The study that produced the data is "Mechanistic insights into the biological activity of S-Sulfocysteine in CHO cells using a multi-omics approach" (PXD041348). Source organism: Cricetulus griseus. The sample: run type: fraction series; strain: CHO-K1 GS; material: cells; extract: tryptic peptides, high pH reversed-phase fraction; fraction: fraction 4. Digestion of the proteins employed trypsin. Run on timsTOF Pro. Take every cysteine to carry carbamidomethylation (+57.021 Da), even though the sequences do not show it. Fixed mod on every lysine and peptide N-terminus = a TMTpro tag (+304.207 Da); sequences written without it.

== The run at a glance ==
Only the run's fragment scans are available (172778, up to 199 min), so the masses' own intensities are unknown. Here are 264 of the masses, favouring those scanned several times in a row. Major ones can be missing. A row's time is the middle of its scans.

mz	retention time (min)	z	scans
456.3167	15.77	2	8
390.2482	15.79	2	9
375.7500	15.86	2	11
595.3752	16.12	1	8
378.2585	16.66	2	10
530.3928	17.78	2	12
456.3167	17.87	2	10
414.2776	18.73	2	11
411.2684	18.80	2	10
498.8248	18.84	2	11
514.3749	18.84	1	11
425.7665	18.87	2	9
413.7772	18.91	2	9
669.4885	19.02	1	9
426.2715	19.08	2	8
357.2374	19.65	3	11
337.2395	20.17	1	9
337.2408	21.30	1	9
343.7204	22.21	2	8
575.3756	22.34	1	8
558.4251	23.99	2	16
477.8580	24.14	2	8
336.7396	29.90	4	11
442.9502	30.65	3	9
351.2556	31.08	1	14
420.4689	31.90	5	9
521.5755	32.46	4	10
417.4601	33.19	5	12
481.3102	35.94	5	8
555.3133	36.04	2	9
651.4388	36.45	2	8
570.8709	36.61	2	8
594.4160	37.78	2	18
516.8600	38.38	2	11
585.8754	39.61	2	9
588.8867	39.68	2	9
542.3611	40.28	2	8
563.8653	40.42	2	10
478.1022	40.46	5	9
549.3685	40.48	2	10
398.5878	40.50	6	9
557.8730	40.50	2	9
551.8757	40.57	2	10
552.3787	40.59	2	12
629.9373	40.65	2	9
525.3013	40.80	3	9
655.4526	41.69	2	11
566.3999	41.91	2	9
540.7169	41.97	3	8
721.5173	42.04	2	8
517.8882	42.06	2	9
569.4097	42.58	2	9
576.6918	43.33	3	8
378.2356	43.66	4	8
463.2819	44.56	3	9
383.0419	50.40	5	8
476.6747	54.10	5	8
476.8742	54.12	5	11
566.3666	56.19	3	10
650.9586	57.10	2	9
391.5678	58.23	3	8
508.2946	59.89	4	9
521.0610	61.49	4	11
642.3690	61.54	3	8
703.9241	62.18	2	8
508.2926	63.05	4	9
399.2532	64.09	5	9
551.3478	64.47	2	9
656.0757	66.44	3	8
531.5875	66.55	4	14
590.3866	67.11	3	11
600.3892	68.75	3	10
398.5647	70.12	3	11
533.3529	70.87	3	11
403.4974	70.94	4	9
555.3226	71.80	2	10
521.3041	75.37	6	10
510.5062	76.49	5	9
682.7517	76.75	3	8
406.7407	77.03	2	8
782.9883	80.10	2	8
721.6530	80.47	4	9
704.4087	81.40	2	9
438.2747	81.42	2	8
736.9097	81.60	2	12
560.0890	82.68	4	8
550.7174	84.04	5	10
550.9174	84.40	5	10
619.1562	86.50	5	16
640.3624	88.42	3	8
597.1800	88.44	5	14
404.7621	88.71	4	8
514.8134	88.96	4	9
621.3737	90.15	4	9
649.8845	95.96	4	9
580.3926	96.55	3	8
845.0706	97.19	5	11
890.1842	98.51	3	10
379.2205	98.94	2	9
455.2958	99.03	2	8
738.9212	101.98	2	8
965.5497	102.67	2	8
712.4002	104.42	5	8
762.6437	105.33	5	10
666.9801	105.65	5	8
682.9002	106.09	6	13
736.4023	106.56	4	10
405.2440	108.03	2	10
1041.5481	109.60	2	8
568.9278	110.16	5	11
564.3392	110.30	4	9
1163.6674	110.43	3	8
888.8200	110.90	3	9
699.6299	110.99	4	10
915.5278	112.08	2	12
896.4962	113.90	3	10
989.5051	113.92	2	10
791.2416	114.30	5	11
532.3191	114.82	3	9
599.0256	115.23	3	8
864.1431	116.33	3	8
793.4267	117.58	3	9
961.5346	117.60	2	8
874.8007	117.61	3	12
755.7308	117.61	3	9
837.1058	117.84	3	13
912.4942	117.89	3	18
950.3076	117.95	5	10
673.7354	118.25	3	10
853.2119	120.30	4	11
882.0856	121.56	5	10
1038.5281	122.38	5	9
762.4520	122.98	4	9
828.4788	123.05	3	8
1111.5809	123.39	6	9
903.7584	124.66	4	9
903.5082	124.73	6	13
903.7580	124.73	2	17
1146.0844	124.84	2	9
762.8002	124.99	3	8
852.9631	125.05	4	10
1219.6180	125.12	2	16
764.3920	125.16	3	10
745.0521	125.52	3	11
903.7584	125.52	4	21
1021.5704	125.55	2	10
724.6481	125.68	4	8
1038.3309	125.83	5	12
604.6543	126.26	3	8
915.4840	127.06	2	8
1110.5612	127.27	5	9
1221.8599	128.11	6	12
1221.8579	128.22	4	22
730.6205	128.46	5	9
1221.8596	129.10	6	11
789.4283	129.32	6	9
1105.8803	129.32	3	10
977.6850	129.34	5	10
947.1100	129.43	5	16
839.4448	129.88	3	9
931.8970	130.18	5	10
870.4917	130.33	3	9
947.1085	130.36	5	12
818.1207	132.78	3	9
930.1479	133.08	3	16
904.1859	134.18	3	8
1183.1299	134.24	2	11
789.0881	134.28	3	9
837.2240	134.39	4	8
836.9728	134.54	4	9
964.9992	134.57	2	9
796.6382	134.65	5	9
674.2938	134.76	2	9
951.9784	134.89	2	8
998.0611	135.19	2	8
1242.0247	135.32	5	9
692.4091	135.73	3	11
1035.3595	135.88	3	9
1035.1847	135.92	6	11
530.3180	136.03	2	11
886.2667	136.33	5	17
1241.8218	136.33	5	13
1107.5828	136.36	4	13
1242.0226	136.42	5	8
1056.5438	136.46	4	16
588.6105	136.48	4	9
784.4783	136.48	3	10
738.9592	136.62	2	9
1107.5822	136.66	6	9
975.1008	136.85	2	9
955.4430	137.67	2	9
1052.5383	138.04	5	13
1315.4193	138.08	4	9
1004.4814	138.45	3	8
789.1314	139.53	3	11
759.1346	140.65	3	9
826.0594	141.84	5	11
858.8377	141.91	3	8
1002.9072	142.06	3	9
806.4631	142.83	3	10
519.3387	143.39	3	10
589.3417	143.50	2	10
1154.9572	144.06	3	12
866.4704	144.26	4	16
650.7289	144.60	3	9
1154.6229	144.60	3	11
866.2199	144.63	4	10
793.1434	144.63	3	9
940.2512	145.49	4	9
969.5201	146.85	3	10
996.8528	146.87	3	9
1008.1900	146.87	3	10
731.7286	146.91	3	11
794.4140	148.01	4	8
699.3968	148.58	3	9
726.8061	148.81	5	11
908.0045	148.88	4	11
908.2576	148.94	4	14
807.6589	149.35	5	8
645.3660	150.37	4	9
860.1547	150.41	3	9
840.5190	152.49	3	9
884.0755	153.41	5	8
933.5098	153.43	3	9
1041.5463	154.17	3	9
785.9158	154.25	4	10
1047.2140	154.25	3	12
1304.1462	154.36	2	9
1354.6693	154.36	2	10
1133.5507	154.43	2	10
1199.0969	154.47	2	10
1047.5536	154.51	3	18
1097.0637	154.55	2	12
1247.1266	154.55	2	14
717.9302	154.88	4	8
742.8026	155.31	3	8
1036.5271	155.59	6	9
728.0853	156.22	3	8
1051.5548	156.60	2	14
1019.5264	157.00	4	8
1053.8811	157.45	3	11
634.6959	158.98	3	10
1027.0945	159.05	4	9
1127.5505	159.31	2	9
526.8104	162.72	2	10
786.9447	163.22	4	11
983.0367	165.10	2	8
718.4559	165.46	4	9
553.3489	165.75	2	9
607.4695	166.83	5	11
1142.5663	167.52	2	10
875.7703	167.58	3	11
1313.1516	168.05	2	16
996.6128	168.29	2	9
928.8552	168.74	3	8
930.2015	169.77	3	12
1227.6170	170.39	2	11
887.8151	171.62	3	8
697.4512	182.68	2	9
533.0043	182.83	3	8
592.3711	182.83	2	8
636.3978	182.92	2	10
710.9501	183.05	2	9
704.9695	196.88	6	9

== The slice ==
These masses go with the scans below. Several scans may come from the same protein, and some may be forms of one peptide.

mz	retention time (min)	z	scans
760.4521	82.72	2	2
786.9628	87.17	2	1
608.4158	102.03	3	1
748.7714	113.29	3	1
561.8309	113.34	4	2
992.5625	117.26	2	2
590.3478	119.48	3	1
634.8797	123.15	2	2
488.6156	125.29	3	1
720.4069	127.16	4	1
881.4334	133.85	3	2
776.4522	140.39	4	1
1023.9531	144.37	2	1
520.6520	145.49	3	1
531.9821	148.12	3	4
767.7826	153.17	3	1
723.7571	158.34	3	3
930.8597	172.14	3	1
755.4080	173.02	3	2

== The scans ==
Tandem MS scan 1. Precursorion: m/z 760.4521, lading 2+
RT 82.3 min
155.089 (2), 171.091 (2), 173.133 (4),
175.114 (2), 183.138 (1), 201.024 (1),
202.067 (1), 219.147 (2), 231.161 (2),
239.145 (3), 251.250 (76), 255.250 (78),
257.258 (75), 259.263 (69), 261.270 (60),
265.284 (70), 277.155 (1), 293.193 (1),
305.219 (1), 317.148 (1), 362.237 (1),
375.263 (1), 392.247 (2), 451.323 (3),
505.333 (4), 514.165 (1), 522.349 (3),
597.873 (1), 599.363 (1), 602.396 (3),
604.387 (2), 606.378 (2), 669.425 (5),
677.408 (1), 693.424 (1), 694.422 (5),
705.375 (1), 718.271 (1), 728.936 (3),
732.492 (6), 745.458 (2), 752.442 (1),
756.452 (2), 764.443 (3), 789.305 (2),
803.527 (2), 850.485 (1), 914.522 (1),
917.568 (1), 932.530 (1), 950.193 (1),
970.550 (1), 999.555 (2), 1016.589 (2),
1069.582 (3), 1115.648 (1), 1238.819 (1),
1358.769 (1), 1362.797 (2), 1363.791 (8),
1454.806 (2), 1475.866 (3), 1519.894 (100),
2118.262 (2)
What it could be:
  TVTSASFAK (90%)
What each peak is: 451.323 y1 | 505.333 b2 | 522.349 y2 | 606.378 b3 | 669.425 y3 | 693.424 b4 | 756.452 y4 | 764.443 b5 | 914.522 y6 | 1069.582 b8 | 1519.894 precursor

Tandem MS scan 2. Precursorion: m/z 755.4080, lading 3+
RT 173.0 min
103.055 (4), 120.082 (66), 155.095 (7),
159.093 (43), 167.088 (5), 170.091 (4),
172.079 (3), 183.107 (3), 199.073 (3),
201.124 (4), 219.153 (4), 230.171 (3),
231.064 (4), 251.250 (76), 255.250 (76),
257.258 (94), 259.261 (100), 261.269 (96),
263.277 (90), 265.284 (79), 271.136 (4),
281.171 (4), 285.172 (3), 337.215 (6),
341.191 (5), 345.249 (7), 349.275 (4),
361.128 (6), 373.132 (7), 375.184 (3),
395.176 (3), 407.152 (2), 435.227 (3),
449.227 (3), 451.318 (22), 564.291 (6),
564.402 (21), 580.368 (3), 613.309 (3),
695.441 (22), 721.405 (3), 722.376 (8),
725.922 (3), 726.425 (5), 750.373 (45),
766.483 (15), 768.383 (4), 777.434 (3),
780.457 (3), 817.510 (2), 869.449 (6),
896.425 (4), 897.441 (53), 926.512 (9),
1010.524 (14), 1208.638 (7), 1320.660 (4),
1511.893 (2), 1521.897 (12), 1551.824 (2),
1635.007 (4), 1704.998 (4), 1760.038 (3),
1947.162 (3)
What it could be:
  DGSWFIQSLCAMLK (99%)
What each peak is: 120.082 imm. F | 159.093 imm. W | 451.318 y1 | 564.291 b3 | 564.402 y2 | 695.441 y3 | 722.376 a4 | 750.373 b4 | 766.483 y4 | 869.449 a5 | 897.441 b5 | 926.512 y5 | 1010.524 b6

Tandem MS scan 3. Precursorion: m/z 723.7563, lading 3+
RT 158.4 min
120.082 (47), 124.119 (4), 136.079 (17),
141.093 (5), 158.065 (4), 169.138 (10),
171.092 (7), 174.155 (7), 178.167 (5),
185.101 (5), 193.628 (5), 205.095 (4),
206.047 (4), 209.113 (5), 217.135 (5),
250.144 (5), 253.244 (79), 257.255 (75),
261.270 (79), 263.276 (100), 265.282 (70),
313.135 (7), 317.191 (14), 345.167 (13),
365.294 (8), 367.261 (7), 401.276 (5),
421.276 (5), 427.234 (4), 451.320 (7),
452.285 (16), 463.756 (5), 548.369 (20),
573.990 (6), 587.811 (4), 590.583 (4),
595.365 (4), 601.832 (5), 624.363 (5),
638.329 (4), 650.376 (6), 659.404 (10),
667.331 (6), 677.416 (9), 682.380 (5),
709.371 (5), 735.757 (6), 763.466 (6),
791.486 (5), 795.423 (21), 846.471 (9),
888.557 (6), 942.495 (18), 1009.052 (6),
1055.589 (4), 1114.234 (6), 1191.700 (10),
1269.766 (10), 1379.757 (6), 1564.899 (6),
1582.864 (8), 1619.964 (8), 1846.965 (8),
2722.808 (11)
What it could be:
  FTAGNFLINPLEPK (99%)
What each peak is: 120.082 imm. F | 451.320 y1 | 452.285 b1 | 548.369 y2 | 624.363 b3 | 659.404 y3-18 | 677.416 y3 | 795.423 b5 | 942.495 b6 | 1055.589 b7 | 1379.757 b10

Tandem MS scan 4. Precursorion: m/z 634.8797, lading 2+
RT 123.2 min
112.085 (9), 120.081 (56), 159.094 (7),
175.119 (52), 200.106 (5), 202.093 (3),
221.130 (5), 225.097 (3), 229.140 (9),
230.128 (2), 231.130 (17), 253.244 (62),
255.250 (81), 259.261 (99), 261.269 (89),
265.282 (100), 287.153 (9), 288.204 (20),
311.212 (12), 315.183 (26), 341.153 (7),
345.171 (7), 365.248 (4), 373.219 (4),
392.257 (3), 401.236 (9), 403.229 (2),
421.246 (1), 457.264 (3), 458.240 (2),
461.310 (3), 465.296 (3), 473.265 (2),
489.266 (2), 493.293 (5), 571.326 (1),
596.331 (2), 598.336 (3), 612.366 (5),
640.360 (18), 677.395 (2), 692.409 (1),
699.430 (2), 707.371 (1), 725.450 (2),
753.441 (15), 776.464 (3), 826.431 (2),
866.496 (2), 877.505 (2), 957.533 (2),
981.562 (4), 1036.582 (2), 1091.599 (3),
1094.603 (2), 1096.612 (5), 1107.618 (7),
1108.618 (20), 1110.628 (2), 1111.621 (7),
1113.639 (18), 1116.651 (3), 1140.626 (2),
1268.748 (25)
What it could be:
  STFLIDLR (99%)
What each peak is: 112.085 imm. R-17 | 120.081 imm. F | 175.119 y1 | 288.204 y2 | 403.229 y3 | 465.296 a2 | 489.266 internal-FLID | 493.293 b2 | 612.366 a3 | 640.360 b3 | 725.450 a4 | 753.441 b4 | 776.464 y6 | 877.505 y7 | 981.562 b6 | 1268.748 precursor

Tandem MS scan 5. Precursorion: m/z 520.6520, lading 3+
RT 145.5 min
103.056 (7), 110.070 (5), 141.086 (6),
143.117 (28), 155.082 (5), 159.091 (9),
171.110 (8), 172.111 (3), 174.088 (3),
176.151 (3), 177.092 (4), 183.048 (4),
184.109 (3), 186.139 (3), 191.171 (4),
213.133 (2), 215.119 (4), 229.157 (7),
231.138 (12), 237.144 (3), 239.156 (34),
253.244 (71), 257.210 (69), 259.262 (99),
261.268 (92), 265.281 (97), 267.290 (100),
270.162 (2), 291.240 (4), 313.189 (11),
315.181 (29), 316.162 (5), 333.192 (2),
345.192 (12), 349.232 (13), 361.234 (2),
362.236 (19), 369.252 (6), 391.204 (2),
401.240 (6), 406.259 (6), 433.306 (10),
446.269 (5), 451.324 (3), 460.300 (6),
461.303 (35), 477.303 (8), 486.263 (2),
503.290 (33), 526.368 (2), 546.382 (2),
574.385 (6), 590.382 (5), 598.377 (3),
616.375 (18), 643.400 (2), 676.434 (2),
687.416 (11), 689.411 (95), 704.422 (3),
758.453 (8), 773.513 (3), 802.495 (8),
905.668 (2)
What it could be:
  GVIDLAALGITGR (99%)
What each peak is: 315.181 y3-18 | 316.162 y3-17 | 333.192 y3 | 362.236 b1 | 433.306 a2 | 446.269 y4 | 461.303 b2 | 486.263 y5-17 | 503.290 y5 | 574.385 b3 | 616.375 y6 | 687.416 y7 | 689.411 b4 | 758.453 y8 | 802.495 b5

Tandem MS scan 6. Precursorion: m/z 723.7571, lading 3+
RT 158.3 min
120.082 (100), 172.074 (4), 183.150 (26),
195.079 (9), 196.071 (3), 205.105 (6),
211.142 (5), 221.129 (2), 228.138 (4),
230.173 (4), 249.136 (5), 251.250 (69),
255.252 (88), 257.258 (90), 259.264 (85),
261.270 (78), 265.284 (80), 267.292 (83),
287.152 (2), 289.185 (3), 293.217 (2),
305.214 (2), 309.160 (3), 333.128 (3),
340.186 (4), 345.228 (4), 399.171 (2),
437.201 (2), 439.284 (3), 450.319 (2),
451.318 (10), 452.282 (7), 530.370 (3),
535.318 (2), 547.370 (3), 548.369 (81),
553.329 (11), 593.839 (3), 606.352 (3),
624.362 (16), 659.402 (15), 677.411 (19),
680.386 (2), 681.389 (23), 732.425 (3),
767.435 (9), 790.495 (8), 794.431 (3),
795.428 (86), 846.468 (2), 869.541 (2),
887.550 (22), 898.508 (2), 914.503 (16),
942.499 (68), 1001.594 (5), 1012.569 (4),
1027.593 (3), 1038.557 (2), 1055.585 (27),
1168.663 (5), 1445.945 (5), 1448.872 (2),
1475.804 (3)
The same precursor as scan 3 and at about the same time. Recurring here: scan 3's b1, b3, b5, b6, b7, y1, y2 and y3.
What it could be:
  FTAGNFLINPLEPK (99%)
What each peak is: 120.082 imm. F | 183.150 internal-PL-28 | 211.142 internal-PL | 305.214 cleaved tag | 340.186 internal-PLE | 451.318 y1 | 452.282 b1 | 535.318 b2-18 | 548.369 y2 | 553.329 b2 | 606.352 b3-18 | 624.362 b3 | 659.402 y3-18 | 677.411 y3 | 681.389 b4 | 767.435 a5 | 790.495 y4 | 795.428 b5 | 869.541 y5-18 | 887.550 y5 | 914.503 a6 | 942.499 b6 | 1001.594 y6 | 1027.593 a7 | 1038.557 b7-17 | 1055.585 b7 | 1168.663 b8 | 1475.804 b11-17

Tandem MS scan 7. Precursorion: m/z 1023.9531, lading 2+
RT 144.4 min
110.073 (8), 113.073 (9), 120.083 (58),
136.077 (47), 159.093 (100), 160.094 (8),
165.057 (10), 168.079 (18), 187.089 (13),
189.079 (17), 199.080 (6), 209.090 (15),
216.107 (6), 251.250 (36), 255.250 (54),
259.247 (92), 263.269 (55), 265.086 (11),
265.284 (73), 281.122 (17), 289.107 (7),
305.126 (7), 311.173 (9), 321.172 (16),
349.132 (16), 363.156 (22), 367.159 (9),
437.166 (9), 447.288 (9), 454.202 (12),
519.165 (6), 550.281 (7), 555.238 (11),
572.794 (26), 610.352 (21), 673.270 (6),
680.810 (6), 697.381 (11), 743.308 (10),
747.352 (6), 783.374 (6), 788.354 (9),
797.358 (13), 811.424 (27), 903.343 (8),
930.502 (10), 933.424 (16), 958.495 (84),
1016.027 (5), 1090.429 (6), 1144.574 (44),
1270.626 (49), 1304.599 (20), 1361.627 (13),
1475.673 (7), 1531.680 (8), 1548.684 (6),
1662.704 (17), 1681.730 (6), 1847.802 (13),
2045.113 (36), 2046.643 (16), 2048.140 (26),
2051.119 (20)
What it could be:
  AAYSNFWCGMTSQGY (99%)
What each peak is: 120.083 imm. F | 136.077 imm. Y | 159.093 imm. W | 367.159 y3 | 437.166 y4-17 | 447.288 b2 | 454.202 y4 | 555.238 y5 | 610.352 b3 | 697.381 b4 | 743.308 y7 | 811.424 b5 | 903.343 y8 | 930.502 a6 | 958.495 b6 | 1144.574 b7 | 1304.599 b8 | 1361.627 b9 | 1662.704 b12-18 | 1847.802 b14-18

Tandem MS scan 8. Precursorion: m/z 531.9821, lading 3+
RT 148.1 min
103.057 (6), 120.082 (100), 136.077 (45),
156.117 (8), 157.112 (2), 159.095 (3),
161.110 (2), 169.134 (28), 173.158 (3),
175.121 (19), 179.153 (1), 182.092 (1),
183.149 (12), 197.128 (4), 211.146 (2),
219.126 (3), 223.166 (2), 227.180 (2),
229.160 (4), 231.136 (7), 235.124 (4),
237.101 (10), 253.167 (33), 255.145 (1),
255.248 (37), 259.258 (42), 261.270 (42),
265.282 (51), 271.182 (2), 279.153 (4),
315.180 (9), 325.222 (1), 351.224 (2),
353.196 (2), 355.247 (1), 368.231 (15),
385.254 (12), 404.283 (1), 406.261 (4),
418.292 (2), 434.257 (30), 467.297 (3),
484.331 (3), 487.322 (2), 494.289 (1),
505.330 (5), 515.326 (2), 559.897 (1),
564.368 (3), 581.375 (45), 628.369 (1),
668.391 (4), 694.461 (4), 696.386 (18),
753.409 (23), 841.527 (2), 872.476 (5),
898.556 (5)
What it could be:
  EVYGFLPVPLR (99%)
What each peak is: 120.082 imm. F | 136.077 imm. Y | 169.134 internal-PV-28 | 175.121 y1 | 183.149 internal-LP-28 | 197.128 internal-PV | 211.146 internal-LP | 368.231 y3-17 | 385.254 y3 | 406.261 a1 | 434.257 b1 | 467.297 y4-17 | 484.331 y4 | 505.330 a2 | 581.375 y5 | 668.391 a3 | 694.461 y6 | 696.386 b3 | 753.409 b4 | 841.527 y7 | 898.556 y8

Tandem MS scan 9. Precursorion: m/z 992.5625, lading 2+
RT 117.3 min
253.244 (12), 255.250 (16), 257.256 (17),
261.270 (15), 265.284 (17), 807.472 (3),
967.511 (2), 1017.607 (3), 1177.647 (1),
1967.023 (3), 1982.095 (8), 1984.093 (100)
What it could be:
  SNYQGLPLPCVK (60%)
  other (40%)
What each peak is: 807.472 y4 | 967.511 b6 | 1017.607 y6 | 1177.647 b8

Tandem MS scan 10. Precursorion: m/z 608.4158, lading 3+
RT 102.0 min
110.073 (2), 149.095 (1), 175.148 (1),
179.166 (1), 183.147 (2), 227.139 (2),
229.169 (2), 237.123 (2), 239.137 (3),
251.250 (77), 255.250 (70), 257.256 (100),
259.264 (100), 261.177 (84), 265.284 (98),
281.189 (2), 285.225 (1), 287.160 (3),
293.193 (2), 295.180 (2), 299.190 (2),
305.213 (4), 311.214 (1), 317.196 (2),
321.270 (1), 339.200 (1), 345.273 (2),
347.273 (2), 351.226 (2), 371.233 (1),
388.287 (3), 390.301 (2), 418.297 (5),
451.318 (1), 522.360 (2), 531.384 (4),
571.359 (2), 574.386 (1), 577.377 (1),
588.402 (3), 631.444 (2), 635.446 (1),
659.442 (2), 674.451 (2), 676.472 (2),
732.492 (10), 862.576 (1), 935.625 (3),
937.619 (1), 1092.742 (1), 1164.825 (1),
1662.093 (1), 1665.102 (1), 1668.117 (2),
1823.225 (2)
What it could be:
  LLGAKPLAK (90%)
What each peak is: 305.213 cleaved tag | 390.301 a1 | 418.297 b1 | 451.318 y1 | 522.360 y2 | 531.384 b2 | 574.386 y5-17^2 | 588.402 b3 | 631.444 a4 | 635.446 y3 | 659.442 b4 | 732.492 y4 | 1823.225 precursor

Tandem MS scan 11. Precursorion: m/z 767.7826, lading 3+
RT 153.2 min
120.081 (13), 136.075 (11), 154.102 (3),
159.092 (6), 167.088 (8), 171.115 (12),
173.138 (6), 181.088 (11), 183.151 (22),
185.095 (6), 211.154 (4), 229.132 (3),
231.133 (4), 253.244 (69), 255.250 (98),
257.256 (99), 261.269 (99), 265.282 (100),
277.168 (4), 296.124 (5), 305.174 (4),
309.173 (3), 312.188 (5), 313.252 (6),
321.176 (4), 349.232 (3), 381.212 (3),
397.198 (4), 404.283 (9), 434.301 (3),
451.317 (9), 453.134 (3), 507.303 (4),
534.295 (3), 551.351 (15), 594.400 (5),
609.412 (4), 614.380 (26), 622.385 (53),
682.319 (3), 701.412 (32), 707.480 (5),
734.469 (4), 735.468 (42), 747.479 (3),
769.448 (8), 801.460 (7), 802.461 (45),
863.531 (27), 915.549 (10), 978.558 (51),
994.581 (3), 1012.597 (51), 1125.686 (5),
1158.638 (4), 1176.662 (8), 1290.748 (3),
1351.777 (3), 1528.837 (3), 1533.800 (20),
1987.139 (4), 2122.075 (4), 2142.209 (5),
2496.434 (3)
What it could be:
  VFAIQDPTLPLTSYK (99%)
What each peak is: 120.081 imm. F | 136.075 imm. Y | 404.283 b1 | 434.301 y1-17 | 451.317 y1 | 551.351 b2 | 594.400 a3 | 614.380 y2 | 622.385 b3 | 701.412 y3 | 707.480 a4 | 735.468 b4 | 802.461 y4 | 863.531 b5 | 915.549 y5 | 978.558 b6 | 994.581 y6-18 | 1012.597 y6 | 1125.686 y7 | 1158.638 b8-18 | 1176.662 b8

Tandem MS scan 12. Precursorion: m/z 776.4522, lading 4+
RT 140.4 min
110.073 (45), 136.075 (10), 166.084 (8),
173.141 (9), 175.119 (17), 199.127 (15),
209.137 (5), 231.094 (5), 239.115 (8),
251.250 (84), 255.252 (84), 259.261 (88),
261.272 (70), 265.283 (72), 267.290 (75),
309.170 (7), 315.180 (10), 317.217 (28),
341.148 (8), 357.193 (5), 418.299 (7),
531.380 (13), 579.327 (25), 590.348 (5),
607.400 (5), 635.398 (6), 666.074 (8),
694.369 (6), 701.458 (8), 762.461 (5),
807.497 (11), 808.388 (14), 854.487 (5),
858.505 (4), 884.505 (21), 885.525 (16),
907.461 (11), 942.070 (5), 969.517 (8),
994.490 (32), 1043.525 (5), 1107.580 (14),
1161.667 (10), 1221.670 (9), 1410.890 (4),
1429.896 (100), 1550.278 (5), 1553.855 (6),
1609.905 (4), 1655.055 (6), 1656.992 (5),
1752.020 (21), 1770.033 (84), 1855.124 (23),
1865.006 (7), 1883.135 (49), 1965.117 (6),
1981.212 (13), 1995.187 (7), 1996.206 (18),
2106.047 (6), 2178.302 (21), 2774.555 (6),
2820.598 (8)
What it could be:
  IIHTDIKPENILLSVNDQYIR (99%)
What each peak is: 110.073 imm. H | 136.075 imm. Y | 175.119 y1 | 239.115 internal-HT | 341.148 internal-PEN | 418.299 b1 | 531.380 b2 | 579.327 y4 | 666.074 b12^3 | 808.388 y6 | 884.505 b5 | 885.525 b10^2 | 907.461 y7 | 942.070 b11^2 | 994.490 y8 | 1107.580 y9 | 1429.896 b7 | 1752.020 b10-18 | 1770.033 b10 | 1855.124 a11 | 1883.135 b11 | 1996.206 b12 | 2178.302 b14-18

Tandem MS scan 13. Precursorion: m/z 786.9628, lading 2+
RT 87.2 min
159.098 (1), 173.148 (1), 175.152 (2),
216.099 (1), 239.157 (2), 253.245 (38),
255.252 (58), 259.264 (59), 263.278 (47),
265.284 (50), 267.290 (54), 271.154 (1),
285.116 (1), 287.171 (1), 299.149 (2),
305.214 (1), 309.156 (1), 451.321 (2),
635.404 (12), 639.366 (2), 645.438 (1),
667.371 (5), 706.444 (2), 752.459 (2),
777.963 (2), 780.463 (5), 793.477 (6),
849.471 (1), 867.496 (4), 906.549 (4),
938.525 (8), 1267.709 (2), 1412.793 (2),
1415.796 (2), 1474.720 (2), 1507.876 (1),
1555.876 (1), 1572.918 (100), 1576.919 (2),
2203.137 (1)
What it could be:
  SQFISAPSK (85%)
  other (15%)
What each peak is: 305.214 cleaved tag | 451.321 y1 | 635.404 y3 | 639.366 a3 | 667.371 b3 | 706.444 y4 | 752.459 a4 | 777.963 precursor-18^2 | 780.463 b4 | 793.477 y5 | 849.471 b5-18 | 867.496 b5 | 906.549 y6 | 938.525 b6 | 1572.918 precursor

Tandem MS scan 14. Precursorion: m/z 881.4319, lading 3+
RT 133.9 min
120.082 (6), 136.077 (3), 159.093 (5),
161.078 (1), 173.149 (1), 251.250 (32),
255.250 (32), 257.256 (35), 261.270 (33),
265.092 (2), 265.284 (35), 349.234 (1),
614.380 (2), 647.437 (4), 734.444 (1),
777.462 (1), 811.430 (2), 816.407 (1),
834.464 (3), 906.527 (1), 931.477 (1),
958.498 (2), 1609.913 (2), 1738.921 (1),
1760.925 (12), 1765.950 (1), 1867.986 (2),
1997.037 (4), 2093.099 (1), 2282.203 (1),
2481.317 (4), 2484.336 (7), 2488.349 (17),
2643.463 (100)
What it could be:
  AAYSNFWCGMTSQGYYK (90%)
What each peak is: 120.082 imm. F | 136.077 imm. Y | 159.093 imm. W | 614.380 y2 | 777.462 y3 | 811.430 b5 | 834.464 y4 | 958.498 b6

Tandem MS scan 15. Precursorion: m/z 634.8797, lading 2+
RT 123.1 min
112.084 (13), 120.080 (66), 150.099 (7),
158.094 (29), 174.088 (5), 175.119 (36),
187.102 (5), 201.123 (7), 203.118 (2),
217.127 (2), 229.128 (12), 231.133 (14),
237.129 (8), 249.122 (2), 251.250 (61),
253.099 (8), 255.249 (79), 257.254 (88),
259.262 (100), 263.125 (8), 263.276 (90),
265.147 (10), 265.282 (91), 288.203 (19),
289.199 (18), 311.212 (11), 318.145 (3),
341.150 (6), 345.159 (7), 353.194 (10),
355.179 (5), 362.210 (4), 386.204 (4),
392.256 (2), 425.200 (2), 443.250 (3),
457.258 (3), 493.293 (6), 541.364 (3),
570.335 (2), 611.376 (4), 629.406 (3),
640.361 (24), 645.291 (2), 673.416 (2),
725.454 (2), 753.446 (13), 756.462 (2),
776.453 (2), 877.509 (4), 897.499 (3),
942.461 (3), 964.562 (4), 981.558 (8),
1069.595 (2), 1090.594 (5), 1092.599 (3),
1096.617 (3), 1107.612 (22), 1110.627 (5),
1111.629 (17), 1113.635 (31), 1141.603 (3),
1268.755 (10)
The same precursor as scan 4 and at about the same time. The peaks in common include scan 4's b2, b3, b4, b6, y1, y2 and y7.
What it could be:
  STFLIDLR (99%)
What each peak is: 120.080 imm. F | 158.094 y1-17 | 175.119 y1 | 288.203 y2 | 362.210 internal-TFL | 386.204 y3-17 | 493.293 b2 | 640.361 b3 | 725.454 a4 | 753.446 b4 | 877.509 y7 | 981.558 b6 | 1268.755 precursor

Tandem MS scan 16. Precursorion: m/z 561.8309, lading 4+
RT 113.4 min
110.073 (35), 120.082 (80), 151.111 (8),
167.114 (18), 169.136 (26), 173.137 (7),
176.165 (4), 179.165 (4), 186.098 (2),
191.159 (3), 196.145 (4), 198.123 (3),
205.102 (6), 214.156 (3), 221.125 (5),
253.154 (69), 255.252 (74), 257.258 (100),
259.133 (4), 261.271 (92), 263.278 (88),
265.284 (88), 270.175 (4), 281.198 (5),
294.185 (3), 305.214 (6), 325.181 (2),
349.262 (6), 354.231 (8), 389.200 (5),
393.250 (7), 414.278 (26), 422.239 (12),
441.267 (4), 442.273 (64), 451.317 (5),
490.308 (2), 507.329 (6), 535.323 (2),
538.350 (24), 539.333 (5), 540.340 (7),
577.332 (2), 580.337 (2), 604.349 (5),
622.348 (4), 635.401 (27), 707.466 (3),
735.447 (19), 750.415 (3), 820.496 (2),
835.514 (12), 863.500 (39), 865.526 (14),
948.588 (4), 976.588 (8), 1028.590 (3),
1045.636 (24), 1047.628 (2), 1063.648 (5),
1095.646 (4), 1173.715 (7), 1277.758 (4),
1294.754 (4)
What it could be:
  HPPVQLSQFISAPSK (99%)
What each peak is: 110.073 imm. H | 120.082 imm. F | 305.214 cleaved tag | 414.278 a1 | 422.239 internal-PPVQ | 442.273 b1 | 451.317 y1 | 535.323 internal-PPVQL | 538.350 y2 | 539.333 b2 | 635.401 y3 | 735.447 b4 | 835.514 a5 | 863.500 b5 | 948.588 a6 | 976.588 b6

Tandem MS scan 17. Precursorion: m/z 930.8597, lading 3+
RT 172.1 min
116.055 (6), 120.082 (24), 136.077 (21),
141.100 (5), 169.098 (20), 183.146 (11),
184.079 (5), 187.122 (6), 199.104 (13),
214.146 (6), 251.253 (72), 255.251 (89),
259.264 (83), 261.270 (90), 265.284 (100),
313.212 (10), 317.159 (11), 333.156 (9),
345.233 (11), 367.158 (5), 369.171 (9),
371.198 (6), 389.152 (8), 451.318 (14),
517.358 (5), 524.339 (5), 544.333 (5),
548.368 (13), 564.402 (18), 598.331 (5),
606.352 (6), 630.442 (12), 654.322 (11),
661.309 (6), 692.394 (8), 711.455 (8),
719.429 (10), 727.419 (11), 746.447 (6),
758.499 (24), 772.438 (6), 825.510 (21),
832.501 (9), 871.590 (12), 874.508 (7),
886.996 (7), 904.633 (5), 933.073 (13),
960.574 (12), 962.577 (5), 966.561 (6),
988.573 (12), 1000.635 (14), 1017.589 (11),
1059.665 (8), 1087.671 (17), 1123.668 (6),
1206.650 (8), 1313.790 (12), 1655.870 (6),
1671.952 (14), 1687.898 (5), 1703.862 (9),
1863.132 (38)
What it could be:
  VILQLESPESALSMYNFLK (99%)
What each peak is: 120.082 imm. F | 136.077 imm. Y | 451.318 y1 | 517.358 b2 | 564.402 y2 | 630.442 b3 | 758.499 b4 | 825.510 y4 | 871.590 b5 | 988.573 y5 | 1000.635 b6 | 1059.665 a7 | 1087.671 b7 | 1206.650 y7 | 1671.952 b13

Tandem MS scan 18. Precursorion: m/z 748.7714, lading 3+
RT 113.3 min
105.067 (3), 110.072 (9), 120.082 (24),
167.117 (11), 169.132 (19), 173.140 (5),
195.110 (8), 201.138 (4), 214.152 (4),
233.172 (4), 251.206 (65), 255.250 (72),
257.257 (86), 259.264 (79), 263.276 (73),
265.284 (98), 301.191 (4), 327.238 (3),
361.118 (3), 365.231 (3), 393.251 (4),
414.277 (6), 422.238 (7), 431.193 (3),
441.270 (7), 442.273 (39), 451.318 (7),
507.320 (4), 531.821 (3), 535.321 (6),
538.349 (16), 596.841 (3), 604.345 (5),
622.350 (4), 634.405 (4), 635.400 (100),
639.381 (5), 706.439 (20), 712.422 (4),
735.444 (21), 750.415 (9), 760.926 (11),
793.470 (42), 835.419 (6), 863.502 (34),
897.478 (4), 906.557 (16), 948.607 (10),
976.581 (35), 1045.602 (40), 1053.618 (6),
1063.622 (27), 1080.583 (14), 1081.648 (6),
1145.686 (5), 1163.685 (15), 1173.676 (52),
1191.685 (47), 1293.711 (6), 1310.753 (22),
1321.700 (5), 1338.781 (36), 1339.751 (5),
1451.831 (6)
Same neutral mass as scan 16, at another charge and at about the same time. Recurring here: scan 16's b1, b4, b5, b6, y1, y2 and y3.
What it could be:
  HPPVQLSQFISAPSK (99%)
What each peak is: 110.072 imm. H | 120.082 imm. F | 167.117 internal-PP-28 | 195.110 internal-PP | 414.277 a1 | 422.238 internal-PPVQ | 442.273 b1 | 451.318 y1 | 535.321 internal-PPVQL | 538.349 y2 | 622.350 internal-PPVQLS | 635.400 y3 | 706.439 y4 | 735.444 b4 | 760.926 b11-18^2 | 793.470 y5 | 863.502 b5 | 906.557 y6 | 976.581 b6 | 1045.602 b7-18 | 1053.618 y7 | 1063.622 b7 | 1163.685 y8-18 | 1173.676 b8-18 | 1191.685 b8 | 1321.700 b9-17 | 1451.831 b10

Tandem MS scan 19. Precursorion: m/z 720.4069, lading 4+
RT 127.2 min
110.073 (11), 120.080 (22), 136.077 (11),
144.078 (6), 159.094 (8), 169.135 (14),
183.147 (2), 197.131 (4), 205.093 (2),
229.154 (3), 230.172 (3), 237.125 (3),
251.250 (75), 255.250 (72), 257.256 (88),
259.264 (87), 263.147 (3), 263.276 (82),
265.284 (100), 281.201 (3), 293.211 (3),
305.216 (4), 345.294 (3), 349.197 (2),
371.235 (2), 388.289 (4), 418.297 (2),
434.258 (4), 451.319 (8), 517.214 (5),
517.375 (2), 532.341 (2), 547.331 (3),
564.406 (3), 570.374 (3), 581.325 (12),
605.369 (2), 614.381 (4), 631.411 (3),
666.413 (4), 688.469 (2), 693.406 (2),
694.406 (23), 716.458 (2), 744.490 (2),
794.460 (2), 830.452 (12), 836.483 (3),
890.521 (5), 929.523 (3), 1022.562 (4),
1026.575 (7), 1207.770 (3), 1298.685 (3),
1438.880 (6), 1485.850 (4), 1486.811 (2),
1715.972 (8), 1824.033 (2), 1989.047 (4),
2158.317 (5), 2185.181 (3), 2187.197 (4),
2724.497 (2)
What it could be:
  EFLPVMFDKHPVSEYK (98%)
What each peak is: 110.073 imm. H | 120.080 imm. F | 136.077 imm. Y | 305.216 cleaved tag | 434.258 b1 | 451.319 y1 | 581.325 b2 | 614.381 y2 | 666.413 a3 | 694.406 b3 | 830.452 y4 | 890.521 b5 | 929.523 y5 | 1026.575 y6 | 1715.972 b9 | 1989.047 y11 | 2185.181 y13

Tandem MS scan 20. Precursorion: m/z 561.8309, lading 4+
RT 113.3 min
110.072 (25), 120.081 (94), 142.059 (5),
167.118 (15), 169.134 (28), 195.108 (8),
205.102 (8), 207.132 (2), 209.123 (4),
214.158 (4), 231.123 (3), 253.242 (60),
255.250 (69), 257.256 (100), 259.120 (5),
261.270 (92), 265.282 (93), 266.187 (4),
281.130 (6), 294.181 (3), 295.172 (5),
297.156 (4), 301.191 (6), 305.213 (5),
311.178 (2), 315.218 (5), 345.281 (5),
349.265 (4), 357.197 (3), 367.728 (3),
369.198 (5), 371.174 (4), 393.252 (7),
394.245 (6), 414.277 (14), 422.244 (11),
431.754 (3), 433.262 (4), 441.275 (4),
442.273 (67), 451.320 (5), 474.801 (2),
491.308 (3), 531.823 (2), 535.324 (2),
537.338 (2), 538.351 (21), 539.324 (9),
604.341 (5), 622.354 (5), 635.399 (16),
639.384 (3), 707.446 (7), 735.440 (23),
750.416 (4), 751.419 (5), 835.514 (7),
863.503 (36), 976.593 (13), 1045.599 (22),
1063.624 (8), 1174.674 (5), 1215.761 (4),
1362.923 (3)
Same precursor as scan 16 and at about the same time. Shared peaks include scan 16's b1, b2, b4, b5, b6, y1, y2 and y3.
What it could be:
  HPPVQLSQFISAPSK (99%)
What each peak is: 110.072 imm. H | 120.081 imm. F | 294.181 internal-PPV | 305.213 cleaved tag | 414.277 a1 | 442.273 b1 | 451.320 y1 | 535.324 internal-PPVQL | 538.351 y2 | 539.324 b2 | 622.354 internal-PPVQLS | 635.399 y3 | 707.446 a4 | 735.440 b4 | 835.514 a5 | 863.503 b5 | 976.593 b6 | 1045.599 b7-18 | 1063.624 b7

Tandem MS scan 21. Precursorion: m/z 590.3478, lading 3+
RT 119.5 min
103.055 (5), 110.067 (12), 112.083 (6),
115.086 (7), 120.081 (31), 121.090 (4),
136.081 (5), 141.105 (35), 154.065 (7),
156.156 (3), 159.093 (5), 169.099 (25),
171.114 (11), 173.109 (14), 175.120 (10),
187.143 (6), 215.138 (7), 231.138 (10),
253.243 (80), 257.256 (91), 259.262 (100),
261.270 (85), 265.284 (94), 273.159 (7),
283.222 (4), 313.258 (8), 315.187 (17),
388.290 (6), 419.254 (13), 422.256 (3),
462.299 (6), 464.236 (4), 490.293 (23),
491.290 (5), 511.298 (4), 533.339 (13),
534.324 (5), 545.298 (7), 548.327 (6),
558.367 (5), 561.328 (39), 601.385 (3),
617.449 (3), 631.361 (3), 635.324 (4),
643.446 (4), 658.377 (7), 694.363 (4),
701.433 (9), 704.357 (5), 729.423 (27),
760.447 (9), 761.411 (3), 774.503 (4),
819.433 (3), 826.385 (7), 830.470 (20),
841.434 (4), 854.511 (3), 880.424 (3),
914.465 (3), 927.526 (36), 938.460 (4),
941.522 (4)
What it could be:
  NAAPALPATLGALER (99%)
What each peak is: 175.120 y1 | 273.159 y5^2 | 419.254 b1 | 462.299 a2 | 490.293 b2 | 533.339 a3 | 545.298 y5 | 561.328 b3 | 631.361 y13-18^2 | 658.377 b4 | 729.423 b5 | 830.470 y8 | 927.526 y9

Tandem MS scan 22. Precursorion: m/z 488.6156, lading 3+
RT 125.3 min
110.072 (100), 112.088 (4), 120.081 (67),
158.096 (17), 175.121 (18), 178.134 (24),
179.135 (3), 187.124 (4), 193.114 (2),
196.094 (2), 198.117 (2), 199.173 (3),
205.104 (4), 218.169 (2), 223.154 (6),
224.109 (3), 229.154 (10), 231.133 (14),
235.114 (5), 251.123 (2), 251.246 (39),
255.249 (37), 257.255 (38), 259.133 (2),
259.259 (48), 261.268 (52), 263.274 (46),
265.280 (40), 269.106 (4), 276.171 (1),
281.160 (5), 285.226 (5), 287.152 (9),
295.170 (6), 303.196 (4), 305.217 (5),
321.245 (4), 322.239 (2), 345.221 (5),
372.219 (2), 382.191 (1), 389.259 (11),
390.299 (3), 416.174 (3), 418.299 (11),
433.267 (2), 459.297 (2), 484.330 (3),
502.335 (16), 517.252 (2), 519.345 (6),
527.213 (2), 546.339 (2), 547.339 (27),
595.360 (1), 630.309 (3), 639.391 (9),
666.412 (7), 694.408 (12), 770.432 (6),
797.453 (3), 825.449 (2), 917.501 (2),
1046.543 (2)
What it could be:
  LEFMHILTR (99%)
What each peak is: 110.072 imm. H | 112.088 imm. R-17 | 120.081 imm. F | 175.121 y1 | 276.171 y2 | 372.219 y3-17 | 382.191 internal-MHI | 390.299 a1 | 416.174 internal-FMH | 418.299 b1 | 484.330 y4-18 | 502.335 y4 | 519.345 a2 | 547.339 b2 | 639.391 y5 | 666.412 a3 | 694.408 b3 | 770.432 y6 | 797.453 a4 | 825.449 b4 | 917.501 y7 | 1046.543 y8

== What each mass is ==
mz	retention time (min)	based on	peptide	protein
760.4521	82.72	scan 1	TVTSASFAK	Znf638
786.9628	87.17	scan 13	SQFISAPSK	Colgalt1
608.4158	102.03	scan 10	LLGAKPLAK	Colgalt1
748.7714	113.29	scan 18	HPPVQLSQFISAPSK	Colgalt1
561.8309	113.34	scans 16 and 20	HPPVQLSQFISAPSK	Colgalt1
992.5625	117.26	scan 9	SNYQGLPLPCVK (uncertain)	Srpk1, if the peptide is right
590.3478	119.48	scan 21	NAAPALPATLGALER	Colgalt1
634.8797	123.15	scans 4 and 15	STFLIDLR	Colgalt1
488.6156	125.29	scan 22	LEFMHILTR	CASP 3
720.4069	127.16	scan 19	EFLPVMFDKHPVSEYK	Colgalt1
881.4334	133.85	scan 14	AAYSNFWCGMTSQGYYK	Colgalt1
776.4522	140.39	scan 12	IIHTDIKPENILLSVNDQYIR	Srpk1
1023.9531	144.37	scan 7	AAYSNFWCGMTSQGY	Colgalt1
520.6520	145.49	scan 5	GVIDLAALGITGR	Pik3r4
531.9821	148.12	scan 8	EVYGFLPVPLR	Colgalt1
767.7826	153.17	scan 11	VFAIQDPTLPLTSYK	Pik3r4
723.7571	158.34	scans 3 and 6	FTAGNFLINPLEPK	Srpk1
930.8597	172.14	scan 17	VILQLESPESALSMYNFLK	Znf638
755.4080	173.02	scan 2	DGSWFIQSLCAMLK	CASP 3

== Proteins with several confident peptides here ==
- Scans 1 and 17: 2 peptides of Zinc finger protein 638 isoform X7 (Znf638, A0A9J7H4C5). These scans cover residues 786-794 and 1033-1051 of its 1954 residues.
- Scans 2 and 22: 2 peptides of Caspase-3 (CASP 3, C4PFX6). These scans cover residues 211-224 and 230-238 of its 277 residues.
- Scans 3, 6 and 12: 2 peptides of non-specific serine/threonine protein kinase (Srpk1, A0A9J7F0Y2). These scans cover residues 261-281 and 519-532 of its 701 residues. Scan 9 may belong here too.
- Scans 4, 7, 8, 10, 13, 14, 15, 16, 18, 19, 20 and 21: 9 peptides of procollagen galactosyltransferase (Colgalt1, A0A9J7HA85). These scans cover residues 56-70, 190-206, 230-237, 280-290, 313-327, 503-511 and 517-532 of its 616 residues.
- Scans 5 and 11: 2 peptides of Phosphoinositide 3-kinase regulatory subunit 4 (Pik3r4, A0A9J7FYY3). These scans cover residues 54-68 and 817-829 of its 1358 residues.